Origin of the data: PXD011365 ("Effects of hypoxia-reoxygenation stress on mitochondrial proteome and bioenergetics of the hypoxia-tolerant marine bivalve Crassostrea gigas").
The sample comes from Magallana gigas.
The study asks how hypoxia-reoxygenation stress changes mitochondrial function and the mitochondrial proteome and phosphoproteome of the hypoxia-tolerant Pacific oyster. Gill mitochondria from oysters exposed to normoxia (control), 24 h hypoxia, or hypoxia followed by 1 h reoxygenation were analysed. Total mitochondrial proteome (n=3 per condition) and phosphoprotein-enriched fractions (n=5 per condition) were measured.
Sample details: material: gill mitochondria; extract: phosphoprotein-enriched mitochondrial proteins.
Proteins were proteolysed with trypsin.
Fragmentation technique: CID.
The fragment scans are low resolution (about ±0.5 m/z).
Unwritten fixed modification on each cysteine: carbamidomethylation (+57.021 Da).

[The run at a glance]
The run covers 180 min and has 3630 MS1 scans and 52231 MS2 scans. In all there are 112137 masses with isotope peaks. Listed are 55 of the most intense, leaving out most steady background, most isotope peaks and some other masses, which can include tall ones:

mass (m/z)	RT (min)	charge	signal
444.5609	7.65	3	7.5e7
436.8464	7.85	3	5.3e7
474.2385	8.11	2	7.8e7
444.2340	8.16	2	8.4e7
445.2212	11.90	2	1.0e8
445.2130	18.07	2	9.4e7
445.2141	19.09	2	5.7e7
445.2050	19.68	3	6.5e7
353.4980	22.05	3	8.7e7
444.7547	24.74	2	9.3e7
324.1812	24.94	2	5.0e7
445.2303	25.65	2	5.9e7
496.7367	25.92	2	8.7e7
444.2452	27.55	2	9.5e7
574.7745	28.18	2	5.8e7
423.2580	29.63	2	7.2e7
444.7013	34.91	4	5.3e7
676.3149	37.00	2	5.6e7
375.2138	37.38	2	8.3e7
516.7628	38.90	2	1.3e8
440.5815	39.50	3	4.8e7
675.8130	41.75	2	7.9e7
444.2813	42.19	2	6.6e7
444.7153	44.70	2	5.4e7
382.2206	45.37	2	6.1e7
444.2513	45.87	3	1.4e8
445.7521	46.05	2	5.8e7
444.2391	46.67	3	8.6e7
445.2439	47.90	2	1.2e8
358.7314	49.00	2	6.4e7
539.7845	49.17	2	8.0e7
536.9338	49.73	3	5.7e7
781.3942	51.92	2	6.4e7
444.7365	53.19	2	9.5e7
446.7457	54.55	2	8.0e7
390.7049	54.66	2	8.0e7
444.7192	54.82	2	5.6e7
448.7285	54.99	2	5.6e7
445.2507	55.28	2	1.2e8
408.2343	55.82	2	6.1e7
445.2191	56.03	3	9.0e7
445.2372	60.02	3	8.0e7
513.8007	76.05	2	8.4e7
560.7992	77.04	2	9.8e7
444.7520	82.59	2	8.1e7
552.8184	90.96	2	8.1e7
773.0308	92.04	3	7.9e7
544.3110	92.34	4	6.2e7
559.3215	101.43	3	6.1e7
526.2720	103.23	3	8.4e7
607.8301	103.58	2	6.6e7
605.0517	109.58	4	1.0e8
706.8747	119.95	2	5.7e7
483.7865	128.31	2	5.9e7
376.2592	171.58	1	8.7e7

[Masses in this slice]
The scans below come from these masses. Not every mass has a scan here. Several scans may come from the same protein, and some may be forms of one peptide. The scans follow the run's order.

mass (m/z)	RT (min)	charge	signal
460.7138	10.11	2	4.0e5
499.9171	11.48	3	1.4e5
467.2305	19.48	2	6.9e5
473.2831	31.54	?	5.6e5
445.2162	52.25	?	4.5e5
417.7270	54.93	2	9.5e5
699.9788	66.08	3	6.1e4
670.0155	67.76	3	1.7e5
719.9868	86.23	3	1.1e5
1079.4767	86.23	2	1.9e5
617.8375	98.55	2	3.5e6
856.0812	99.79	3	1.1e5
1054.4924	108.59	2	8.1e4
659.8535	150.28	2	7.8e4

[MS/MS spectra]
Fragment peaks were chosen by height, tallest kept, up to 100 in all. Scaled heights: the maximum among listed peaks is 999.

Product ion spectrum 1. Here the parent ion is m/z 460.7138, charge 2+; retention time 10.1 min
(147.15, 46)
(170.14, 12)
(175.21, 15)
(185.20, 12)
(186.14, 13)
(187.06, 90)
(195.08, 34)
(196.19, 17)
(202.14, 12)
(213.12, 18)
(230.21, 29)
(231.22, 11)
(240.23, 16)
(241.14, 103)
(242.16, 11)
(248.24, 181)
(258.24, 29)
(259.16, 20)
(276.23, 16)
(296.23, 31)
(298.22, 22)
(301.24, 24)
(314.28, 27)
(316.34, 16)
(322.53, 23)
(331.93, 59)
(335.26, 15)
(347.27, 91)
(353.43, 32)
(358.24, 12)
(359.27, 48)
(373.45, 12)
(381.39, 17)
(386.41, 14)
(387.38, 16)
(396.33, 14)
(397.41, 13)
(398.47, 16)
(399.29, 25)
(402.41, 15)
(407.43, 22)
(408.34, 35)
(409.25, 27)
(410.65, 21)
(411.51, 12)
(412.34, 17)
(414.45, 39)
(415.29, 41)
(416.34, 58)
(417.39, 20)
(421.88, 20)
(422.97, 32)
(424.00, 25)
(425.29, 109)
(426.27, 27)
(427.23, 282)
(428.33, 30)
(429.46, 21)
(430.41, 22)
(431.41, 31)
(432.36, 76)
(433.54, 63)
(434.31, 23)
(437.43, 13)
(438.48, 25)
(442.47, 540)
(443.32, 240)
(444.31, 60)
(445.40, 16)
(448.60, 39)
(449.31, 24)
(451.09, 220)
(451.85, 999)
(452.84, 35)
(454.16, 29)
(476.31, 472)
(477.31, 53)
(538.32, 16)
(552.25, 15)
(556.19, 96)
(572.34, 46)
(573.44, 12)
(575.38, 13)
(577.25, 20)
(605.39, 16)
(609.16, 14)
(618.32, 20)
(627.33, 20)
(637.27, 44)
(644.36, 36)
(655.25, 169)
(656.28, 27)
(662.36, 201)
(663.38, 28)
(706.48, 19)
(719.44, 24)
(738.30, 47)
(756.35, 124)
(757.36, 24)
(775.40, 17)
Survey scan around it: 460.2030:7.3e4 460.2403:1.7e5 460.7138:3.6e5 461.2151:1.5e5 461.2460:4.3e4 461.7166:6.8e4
Best candidate: EEGEEVTK (confident, 99%)
Fragment assignments: y1 at 147.15; b2-18 at 241.14; y2 at 248.24; b2 at 259.16; b3-18 at 298.22; y3 at 347.27; b4-18 at 427.23; b4-18 M+1 at 428.33; precursor-18(2+) at 451.85; y4 at 476.31; y4 M+1 at 477.31; b5-18 at 556.19; y6-18 at 644.36; b6-18 at 655.25; b6-18 M+1 at 656.28; y6 at 662.36; y6 M+1 at 663.38; b7-18 at 756.35; b7-18 M+1 at 757.36

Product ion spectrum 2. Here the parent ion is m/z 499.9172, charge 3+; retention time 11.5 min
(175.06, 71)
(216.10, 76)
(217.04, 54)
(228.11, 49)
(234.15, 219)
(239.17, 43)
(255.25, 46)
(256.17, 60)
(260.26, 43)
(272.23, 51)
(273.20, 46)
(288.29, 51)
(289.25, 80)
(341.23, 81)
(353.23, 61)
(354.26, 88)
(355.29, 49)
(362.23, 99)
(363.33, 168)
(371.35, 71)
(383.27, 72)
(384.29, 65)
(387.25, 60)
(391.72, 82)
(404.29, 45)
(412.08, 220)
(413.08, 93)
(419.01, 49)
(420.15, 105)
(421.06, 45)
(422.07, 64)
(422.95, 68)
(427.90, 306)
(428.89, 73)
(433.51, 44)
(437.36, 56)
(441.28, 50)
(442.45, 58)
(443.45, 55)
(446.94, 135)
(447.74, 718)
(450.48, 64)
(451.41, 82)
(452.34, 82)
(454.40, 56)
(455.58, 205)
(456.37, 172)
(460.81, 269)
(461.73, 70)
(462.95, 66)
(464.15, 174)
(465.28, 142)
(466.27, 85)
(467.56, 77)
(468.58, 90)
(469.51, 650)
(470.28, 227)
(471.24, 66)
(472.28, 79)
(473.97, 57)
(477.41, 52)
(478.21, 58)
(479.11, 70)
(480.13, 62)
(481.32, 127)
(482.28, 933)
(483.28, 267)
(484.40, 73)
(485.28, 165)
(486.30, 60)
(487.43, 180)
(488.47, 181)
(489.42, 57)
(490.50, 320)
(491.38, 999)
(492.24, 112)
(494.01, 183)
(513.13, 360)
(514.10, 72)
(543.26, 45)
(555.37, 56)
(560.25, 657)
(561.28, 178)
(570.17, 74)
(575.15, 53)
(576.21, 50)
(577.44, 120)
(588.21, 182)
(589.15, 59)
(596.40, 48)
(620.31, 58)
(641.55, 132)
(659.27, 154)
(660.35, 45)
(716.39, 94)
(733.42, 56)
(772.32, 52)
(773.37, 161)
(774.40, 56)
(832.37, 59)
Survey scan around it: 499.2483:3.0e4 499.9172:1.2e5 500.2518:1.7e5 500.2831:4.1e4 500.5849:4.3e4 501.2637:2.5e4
Best candidate: TDKHNEGGVGNTLR (confident, 99%)
Fragment assignments: y1 at 175.06; y2 at 288.29; b6(2+) at 363.33; b7(2+) at 391.72; b8(2+) at 420.15; y12(3+) at 427.90; b4-18 at 464.15; b9(2+) at 469.51; b4 at 482.28; b4 M+1 at 483.28; y4-18 at 485.28; precursor-18(3+) at 494.01; y5 at 560.25; y5 M+1 at 561.28; y11(2+) at 577.44; y12(2+) at 641.55; y6 at 659.27; y6 M+1 at 660.35; y7 at 716.39; y8 at 773.37; y8 M+1 at 774.40

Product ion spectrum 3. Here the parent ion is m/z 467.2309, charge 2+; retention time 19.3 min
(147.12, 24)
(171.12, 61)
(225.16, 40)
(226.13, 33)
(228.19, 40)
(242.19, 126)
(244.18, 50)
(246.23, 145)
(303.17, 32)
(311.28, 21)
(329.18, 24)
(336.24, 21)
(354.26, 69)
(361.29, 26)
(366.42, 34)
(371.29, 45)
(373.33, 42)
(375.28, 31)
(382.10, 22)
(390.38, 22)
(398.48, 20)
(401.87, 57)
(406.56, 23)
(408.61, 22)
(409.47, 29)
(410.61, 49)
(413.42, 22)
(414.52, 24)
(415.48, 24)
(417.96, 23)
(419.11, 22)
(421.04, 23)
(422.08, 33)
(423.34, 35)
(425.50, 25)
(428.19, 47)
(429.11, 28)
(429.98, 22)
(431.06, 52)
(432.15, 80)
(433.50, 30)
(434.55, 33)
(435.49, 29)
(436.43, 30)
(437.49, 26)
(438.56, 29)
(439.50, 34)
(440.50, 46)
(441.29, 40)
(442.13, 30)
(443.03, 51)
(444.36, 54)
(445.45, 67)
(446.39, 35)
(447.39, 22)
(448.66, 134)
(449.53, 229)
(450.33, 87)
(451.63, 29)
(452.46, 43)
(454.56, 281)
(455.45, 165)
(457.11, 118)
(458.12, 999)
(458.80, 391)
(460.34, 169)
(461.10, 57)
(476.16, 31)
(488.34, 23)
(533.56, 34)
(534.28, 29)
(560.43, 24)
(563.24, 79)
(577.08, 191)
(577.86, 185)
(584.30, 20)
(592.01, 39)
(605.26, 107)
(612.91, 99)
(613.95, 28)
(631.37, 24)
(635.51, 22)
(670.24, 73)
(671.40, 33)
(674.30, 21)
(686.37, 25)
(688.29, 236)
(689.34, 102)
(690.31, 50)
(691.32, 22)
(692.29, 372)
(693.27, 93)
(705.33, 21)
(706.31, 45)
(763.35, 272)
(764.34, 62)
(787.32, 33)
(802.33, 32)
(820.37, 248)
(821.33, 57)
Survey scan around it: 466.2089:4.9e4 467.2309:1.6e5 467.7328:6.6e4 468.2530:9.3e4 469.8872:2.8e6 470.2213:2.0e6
Best candidate: LGGTEDDVK (confident, 99%)
Fragment assignments: y1 at 147.12; b2 at 171.12; y2 at 246.23; b4 at 329.18; y3 at 361.29; precursor-18(2+) at 458.12; y5 at 605.26; b7-18 at 670.24; b7-18 M+1 at 671.40; b7 at 688.29; y6 at 706.31; y7 at 763.35; y7 M+1 at 764.34; b8 at 787.32; y8-18 at 802.33; y8 at 820.37; y8 M+1 at 821.33

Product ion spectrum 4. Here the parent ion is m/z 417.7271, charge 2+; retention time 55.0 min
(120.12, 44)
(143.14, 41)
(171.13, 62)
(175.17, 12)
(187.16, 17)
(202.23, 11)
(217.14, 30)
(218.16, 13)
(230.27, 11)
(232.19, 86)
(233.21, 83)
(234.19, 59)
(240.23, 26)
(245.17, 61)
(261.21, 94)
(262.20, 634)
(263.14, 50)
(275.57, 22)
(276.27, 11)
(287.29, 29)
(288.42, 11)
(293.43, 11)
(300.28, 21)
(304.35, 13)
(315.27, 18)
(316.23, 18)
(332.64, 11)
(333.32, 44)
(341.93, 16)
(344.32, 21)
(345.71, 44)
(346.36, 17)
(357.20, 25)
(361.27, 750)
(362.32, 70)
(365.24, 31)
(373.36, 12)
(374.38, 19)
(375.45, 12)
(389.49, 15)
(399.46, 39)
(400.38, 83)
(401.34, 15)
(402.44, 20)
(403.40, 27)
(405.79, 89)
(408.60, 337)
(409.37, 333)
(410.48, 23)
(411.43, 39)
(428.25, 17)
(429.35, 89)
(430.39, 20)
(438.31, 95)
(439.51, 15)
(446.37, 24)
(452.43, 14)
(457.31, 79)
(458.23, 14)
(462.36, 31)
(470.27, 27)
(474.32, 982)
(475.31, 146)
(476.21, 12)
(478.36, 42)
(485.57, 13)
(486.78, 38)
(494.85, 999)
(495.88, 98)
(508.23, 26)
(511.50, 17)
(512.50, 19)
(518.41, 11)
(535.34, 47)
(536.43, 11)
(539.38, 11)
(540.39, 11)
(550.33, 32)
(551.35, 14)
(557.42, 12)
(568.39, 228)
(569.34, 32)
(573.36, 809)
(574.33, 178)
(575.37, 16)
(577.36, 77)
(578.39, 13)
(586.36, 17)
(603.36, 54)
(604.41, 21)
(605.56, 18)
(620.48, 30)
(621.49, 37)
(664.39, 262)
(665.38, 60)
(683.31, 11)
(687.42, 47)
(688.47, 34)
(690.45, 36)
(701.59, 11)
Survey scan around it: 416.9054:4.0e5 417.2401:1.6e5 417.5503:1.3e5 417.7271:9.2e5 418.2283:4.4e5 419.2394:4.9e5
Best candidate: FNVIEGR (confident, 98%)
Fragment assignments: y2 at 232.19; b2-17 at 245.17; b2 at 262.20; a3 at 333.32; y3 or b3 at 361.27; precursor-18(2+) at 408.60; a4 at 446.37; y4 at 474.32; y4 M+1 at 475.31; y5 at 573.36; y5 M+1 at 574.33; b5 at 603.36; b5 M+1 at 604.41; y6 at 687.42

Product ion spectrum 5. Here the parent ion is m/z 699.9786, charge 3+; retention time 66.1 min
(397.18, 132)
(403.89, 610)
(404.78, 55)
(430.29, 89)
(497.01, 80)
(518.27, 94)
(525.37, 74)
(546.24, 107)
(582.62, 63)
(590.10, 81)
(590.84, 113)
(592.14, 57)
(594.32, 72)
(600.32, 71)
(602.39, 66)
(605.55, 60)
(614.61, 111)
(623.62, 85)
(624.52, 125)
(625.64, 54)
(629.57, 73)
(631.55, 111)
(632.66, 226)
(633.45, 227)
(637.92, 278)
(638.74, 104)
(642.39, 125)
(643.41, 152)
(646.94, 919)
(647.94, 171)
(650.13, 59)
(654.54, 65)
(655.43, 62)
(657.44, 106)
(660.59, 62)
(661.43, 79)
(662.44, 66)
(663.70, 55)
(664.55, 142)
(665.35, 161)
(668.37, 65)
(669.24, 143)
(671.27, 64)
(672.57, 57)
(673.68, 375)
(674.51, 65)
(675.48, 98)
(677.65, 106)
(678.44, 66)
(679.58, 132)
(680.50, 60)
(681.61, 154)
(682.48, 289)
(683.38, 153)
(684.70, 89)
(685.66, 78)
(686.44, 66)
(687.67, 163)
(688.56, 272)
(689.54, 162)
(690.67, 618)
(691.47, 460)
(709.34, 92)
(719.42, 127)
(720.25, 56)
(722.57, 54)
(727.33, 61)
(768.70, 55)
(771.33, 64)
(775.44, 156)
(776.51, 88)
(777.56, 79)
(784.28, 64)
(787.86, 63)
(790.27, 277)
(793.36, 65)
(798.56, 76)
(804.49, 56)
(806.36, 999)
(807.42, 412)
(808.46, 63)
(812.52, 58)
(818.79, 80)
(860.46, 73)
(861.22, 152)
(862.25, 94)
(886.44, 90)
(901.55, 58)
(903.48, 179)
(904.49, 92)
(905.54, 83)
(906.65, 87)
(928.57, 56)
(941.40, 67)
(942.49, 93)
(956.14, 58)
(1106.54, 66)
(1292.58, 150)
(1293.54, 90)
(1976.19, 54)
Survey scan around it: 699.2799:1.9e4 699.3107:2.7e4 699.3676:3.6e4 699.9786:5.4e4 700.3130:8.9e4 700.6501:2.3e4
Best candidate: IPHEEEQADGWPYEQNR (likely, 80%)
Fragment assignments: y6(2+) at 403.89; y7(2+) at 497.01; y4 at 546.24; y9(2+) at 582.62; b11-18(2+) at 637.92; b11(2+) at 646.94; y11-18(2+) or y11-17(2+) at 673.68; y11(2+) at 682.48; y5 at 709.34; y6 at 806.36; y6 M+1 at 807.42; b10 at 1106.54; b11 at 1292.58; b11 M+1 at 1293.54

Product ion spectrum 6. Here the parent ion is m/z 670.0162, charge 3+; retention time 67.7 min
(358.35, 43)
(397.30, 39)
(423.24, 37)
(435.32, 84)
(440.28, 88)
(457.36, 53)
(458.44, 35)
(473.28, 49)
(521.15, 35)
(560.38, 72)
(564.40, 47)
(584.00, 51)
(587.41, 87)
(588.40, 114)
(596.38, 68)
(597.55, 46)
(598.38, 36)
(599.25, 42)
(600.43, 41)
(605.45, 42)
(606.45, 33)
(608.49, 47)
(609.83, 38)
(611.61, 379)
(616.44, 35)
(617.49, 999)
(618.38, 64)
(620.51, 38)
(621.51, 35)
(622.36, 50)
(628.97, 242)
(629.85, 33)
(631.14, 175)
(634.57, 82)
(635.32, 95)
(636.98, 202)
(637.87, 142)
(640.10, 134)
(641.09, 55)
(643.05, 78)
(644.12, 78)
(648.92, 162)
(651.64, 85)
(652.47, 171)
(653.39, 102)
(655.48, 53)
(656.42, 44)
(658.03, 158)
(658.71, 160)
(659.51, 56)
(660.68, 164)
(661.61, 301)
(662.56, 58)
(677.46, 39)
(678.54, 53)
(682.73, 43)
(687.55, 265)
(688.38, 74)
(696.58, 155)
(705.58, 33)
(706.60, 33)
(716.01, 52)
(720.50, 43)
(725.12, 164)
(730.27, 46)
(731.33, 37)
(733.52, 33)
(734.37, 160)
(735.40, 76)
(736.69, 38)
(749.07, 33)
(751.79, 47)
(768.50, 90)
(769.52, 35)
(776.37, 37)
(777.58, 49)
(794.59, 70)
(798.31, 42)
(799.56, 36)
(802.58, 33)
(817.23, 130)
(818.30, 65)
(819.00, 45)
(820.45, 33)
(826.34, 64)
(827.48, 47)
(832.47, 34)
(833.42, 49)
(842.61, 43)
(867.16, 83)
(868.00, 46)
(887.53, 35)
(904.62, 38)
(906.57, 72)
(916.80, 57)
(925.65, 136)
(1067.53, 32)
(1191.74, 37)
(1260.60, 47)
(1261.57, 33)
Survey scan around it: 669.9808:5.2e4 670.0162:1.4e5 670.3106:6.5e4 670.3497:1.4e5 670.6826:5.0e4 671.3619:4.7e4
Best candidate: SAPVILVASHSESIGSDPNK (probable, 85%)
Fragment assignments: y3 at 358.35; a5 at 440.28; y4 at 473.28; y5 at 560.38; b12-18(2+) at 587.41; y18-18(3+) at 611.61; y6 or y18(3+) at 617.49; b13(2+) at 640.10; a7 at 652.47; b14-18(2+) at 687.55; b14(2+) at 696.58; b15(2+) at 725.12; b16(2+) at 768.50; y8 or b17-18(2+) at 817.23; y18(2+) at 925.65; b12 at 1191.74

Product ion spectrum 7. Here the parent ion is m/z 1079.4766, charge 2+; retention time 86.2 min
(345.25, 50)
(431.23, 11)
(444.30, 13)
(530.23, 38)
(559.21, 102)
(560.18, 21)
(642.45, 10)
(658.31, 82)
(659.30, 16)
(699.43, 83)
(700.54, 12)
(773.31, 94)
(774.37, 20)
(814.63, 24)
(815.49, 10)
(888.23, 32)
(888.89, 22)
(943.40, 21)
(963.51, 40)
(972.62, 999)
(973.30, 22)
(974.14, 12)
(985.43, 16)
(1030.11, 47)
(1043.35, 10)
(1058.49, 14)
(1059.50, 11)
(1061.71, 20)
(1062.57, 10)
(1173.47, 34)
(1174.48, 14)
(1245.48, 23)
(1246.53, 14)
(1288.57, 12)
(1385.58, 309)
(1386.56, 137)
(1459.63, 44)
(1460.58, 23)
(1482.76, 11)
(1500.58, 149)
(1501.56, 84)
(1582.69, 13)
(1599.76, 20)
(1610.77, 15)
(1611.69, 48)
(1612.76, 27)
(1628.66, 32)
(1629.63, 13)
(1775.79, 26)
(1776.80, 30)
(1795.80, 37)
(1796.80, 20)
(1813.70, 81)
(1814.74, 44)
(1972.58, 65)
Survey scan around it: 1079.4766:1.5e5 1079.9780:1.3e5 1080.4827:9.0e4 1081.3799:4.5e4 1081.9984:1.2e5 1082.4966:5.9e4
Best candidate: VDPAFQDPDDDEDGPSLPTK (confident, 99%)
Fragment assignments: y3 at 345.25; b5 at 530.23; y6 at 642.45; b6 at 658.31; b6 M+1 at 659.30; y7 at 699.43; y7 M+1 at 700.54; b7 at 773.31; b7 M+1 at 774.37; y16(2+) at 888.23; y9 at 943.40; y18-18(2+) at 963.51; y18(2+) at 972.62; b9 at 985.43; y19(2+) at 1030.11; y11 at 1173.47; y11 M+1 at 1174.48; y13 at 1385.58; y13 M+1 at 1386.56; b13 at 1459.63; b13 M+1 at 1460.58; y14 at 1500.58; y14 M+1 at 1501.56; y15-17 at 1611.69; y15-17 M+1 at 1612.76; y15 at 1628.66; y15 M+1 at 1629.63; y16 at 1775.79; y16 M+1 at 1776.80; b17-18 at 1795.80; b17 at 1813.70; b17 M+1 at 1814.74

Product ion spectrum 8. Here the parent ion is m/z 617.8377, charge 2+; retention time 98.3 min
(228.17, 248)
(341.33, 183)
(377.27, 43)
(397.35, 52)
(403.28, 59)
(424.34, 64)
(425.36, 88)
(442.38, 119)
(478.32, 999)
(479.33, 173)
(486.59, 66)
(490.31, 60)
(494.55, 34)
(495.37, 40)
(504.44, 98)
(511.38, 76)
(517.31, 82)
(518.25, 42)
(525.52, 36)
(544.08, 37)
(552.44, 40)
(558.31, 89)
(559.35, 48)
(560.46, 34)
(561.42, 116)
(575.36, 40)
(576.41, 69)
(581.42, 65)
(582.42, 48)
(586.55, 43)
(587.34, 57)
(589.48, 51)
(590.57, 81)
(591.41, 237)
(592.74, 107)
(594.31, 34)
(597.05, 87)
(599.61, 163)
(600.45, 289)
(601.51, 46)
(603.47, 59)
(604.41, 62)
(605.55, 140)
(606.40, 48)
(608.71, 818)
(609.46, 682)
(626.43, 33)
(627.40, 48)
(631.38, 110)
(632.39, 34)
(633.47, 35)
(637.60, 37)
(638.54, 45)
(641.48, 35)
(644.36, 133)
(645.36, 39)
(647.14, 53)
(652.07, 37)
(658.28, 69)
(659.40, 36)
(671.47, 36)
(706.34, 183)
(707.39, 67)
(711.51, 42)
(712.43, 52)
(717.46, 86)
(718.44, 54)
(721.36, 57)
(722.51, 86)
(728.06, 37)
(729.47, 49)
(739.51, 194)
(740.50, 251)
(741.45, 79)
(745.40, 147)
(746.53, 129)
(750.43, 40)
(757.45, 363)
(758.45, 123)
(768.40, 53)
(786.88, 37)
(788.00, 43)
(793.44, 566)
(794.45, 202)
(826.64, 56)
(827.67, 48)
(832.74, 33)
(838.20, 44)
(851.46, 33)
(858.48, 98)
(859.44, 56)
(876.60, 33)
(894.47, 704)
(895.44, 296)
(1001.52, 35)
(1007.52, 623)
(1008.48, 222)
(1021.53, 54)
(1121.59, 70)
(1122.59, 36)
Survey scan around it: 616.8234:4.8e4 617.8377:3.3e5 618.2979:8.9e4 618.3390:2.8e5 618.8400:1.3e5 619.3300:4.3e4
Best candidate: INLTSDIPFSK (confident, 99%)
Fragment assignments: b2 at 228.17; b3 at 341.33; b4-18 at 424.34; b4-17 at 425.36; b4 at 442.38; y4 at 478.32; y4 M+1 at 479.33; y9(2+) at 504.44; b5-18 at 511.38; y10(2+) at 561.42; y5 at 591.41; precursor-18(2+) at 608.71; b6-18 at 626.43; b6-17 at 627.40; b6 at 644.36; b6 M+1 at 645.36; y6 at 706.34; y6 M+1 at 707.39; a7 at 729.47; b7-18 at 739.51; b7-17 at 740.50; b7-17 M+1 at 741.45; b7 at 757.45; b7 M+1 at 758.45; y7 at 793.44; y7 M+1 at 794.45; y8 at 894.47; y8 M+1 at 895.44; b9 at 1001.52; y9 at 1007.52; y9 M+1 at 1008.48; y10 at 1121.59; y10 M+1 at 1122.59

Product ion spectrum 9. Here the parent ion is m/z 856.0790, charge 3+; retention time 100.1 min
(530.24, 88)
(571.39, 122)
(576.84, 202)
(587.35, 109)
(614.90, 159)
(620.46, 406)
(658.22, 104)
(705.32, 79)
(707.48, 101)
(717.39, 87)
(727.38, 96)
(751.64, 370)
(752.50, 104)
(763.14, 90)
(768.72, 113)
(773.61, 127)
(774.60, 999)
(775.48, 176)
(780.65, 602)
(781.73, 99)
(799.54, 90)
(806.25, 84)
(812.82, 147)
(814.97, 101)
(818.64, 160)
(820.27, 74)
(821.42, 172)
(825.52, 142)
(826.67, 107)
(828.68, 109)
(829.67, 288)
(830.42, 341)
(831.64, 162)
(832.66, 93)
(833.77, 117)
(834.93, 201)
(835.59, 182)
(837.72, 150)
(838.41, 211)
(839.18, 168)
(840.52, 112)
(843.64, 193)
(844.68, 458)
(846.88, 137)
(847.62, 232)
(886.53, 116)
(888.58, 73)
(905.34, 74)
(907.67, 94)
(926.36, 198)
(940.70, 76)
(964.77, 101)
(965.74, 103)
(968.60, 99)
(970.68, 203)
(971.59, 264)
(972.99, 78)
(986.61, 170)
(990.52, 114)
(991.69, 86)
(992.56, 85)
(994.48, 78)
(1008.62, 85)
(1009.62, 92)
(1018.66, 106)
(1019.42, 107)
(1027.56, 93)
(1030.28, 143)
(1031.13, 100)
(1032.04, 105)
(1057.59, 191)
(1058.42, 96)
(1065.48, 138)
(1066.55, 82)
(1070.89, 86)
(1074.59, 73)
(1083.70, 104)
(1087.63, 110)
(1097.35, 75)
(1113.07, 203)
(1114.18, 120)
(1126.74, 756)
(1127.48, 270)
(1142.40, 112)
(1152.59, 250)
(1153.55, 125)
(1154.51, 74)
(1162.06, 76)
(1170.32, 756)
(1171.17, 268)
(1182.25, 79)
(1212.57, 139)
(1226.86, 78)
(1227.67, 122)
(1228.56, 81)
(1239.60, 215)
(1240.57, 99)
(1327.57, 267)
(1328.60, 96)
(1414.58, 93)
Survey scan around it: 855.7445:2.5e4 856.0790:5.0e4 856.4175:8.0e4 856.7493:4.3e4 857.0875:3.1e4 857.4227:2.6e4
Best candidate: NVQGMGPCE[+14.0157]QLVSPEPEISVEPR (unlikely, 35%)
Fragment assignments: b5 at 530.24; y5 or b6 at 587.35; b11(2+) at 614.90; y11(2+) at 620.46; y8 at 926.36; y17(2+) or b18(2+) at 990.52; b20-18(2+) at 1074.59; b20(2+) at 1083.70; b10-18 at 1097.35; y20(2+) at 1113.07; y10 at 1152.59; y10 M+1 at 1153.55; y22(2+) at 1226.86; y11 at 1239.60; y11 M+1 at 1240.57; b12 at 1327.57; b12 M+1 at 1328.60; b13 at 1414.58

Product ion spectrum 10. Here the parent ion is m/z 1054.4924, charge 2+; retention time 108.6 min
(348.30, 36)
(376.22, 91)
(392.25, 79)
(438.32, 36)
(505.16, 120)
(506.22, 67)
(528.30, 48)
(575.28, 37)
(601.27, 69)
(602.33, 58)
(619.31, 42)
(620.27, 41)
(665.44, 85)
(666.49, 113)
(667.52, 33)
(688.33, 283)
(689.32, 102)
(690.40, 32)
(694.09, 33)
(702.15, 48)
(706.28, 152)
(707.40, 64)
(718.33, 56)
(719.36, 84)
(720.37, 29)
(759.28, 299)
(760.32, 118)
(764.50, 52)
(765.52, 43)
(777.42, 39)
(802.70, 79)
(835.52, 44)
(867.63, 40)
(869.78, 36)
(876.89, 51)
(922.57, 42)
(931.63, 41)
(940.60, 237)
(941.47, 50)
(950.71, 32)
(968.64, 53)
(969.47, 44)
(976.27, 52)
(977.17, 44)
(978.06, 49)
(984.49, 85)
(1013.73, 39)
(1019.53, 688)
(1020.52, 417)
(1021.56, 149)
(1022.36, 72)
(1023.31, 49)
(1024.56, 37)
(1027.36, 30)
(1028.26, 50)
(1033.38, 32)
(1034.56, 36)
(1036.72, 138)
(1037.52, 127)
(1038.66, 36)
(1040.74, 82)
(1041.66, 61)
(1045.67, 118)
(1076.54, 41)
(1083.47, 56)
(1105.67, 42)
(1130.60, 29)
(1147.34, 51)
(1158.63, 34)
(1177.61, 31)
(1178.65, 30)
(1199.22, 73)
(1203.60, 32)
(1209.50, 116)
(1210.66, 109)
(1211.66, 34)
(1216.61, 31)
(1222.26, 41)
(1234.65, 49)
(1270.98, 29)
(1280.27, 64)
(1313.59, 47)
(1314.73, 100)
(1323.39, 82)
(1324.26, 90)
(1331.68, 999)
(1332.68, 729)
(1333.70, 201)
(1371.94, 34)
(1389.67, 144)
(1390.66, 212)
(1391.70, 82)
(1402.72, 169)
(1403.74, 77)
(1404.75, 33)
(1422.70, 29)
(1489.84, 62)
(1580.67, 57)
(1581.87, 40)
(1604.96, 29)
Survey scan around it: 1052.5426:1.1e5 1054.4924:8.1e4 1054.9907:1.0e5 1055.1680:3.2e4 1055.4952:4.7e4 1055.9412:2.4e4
Best candidate: [+42.0106]-ADFENSAPSQPSAVHSFFK (confident, 99%)
Fragment assignments: b3 at 376.22; b4 at 505.16; y4 at 528.30; b5-18 at 601.27; b5 at 619.31; y5 at 665.44; y12(2+) at 666.49; b6-18 at 688.33; b6 at 706.28; b6 M+1 at 707.40; b7-18 at 759.28; y6 at 764.50; b7 at 777.42; y7 at 835.52; y8 at 922.57; y17(2+) at 940.60; y9 at 1019.53; y9 M+1 at 1020.52; precursor-18(2+) at 1045.67; y10-17 at 1130.60; y11-18 at 1216.61; y11 at 1234.65; y12-18 at 1313.59; y12-17 at 1314.73; y12 at 1331.68; y12 M+1 at 1332.68; y13 at 1402.72; y13 M+1 at 1403.74; y14 at 1489.84; b15 at 1580.67; b15 M+1 at 1581.87

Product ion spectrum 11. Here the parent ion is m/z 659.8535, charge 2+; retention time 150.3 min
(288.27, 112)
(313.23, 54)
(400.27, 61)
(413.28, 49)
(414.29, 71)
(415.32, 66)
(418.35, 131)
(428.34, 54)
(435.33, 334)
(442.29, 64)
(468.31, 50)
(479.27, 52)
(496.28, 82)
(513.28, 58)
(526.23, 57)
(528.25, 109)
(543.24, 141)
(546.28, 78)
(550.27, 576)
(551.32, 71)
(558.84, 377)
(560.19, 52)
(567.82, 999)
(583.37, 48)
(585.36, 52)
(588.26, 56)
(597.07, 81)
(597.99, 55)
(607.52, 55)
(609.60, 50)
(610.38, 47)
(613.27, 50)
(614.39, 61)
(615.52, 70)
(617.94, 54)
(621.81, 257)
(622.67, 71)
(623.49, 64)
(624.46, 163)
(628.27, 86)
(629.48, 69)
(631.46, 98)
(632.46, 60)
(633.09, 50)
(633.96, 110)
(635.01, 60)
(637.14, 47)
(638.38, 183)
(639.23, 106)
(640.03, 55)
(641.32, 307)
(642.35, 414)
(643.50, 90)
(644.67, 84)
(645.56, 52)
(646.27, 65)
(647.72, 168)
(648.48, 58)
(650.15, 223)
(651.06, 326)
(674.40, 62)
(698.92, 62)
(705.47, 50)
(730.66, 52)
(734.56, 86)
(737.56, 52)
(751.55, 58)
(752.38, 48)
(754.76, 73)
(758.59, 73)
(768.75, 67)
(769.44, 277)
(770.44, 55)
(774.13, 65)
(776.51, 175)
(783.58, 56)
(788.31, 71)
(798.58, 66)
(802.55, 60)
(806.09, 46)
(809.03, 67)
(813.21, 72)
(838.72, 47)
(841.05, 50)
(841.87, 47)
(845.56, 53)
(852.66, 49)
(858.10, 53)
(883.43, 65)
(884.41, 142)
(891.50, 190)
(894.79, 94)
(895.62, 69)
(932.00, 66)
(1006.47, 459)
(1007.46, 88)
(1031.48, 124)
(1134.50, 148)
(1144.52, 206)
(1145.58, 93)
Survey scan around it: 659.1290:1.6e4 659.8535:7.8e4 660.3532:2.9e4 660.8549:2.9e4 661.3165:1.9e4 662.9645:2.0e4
Best candidate: ALQDDILDFIR (confident, 99%)
Fragment assignments: y2 at 288.27; b3 at 313.23; a4 at 400.27; b4 at 428.34; y3 at 435.33; b5-17 at 526.23; b5 at 543.24; y4 at 550.27; y4 M+1 at 551.32; y9-18(2+) at 558.84; y9(2+) at 567.82; y10(2+) at 624.46; a6 at 628.27; b6-18 at 638.38; precursor-18(2+) at 651.06; b7 at 769.44; b7 M+1 at 770.44; y6 at 776.51; b8 at 884.41; y7 at 891.50; y8 at 1006.47; y8 M+1 at 1007.46; b9 at 1031.48; y9 at 1134.50; b10 at 1144.52; b10 M+1 at 1145.58

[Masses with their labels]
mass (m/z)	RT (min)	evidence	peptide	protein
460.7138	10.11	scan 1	EEGEEVTK	FERM domain-containing protein 8 (K1QL55)
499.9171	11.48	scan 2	TDKHNEGGVGNTLR	FERM domain-containing protein 8 (K1QL55)
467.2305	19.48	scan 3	LGGTEDDVK	non-specific serine/threonine protein kinase (A0A8W8I6P8)
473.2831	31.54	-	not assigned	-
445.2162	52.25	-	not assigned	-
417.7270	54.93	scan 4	FNVIEGR	FERM domain-containing protein 8 (K1QL55)
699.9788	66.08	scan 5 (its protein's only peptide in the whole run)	IPHEEEQADGWPYEQNR (uncertain)	Uncharacterized protein (K1QMD9), if the peptide is right (rests on one peptide)
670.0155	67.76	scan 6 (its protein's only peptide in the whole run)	SAPVILVASHSESIGSDPNK	COR domain-containing protein (A0A8W8NHB8) (rests on one peptide)
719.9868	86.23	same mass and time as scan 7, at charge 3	VDPAFQDPDDDEDGPSLPTK	Uncharacterized protein (A0A8W8KDA5)
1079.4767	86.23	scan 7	VDPAFQDPDDDEDGPSLPTK	Uncharacterized protein (A0A8W8KDA5)
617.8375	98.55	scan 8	INLTSDIPFSK	Large ribosomal subunit protein eL22 (A0A8W8JVI9)
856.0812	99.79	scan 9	NVQGMGPCE[+14.0157]QLVSPEPEISVEPR (only a guess)	FERM domain-containing protein 8 (K1QL55), if the peptide is right
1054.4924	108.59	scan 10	[+42.0106]-ADFENSAPSQPSAVHSFFK	Uncharacterized protein (A0A8W8KDA5)
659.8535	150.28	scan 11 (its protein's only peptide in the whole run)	ALQDDILDFIR	Cullin-5 (A0A8W8J7K7) (rests on one peptide)

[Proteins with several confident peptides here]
- Scans 1, 2 and 4: 3 peptides of FERM domain-containing protein 8 (CGI_10013978, K1QL55, Magallana gigas). These scans cover residues 154-160, 348-355 and 422-435 of its 803 residues. Scan 9 may belong here too.
- Scans 7 and 10: 2 peptides of Uncharacterized protein (A0A8W8KDA5, Magallana gigas). These scans cover residues 2-20 and 84-103 of its 1024 residues.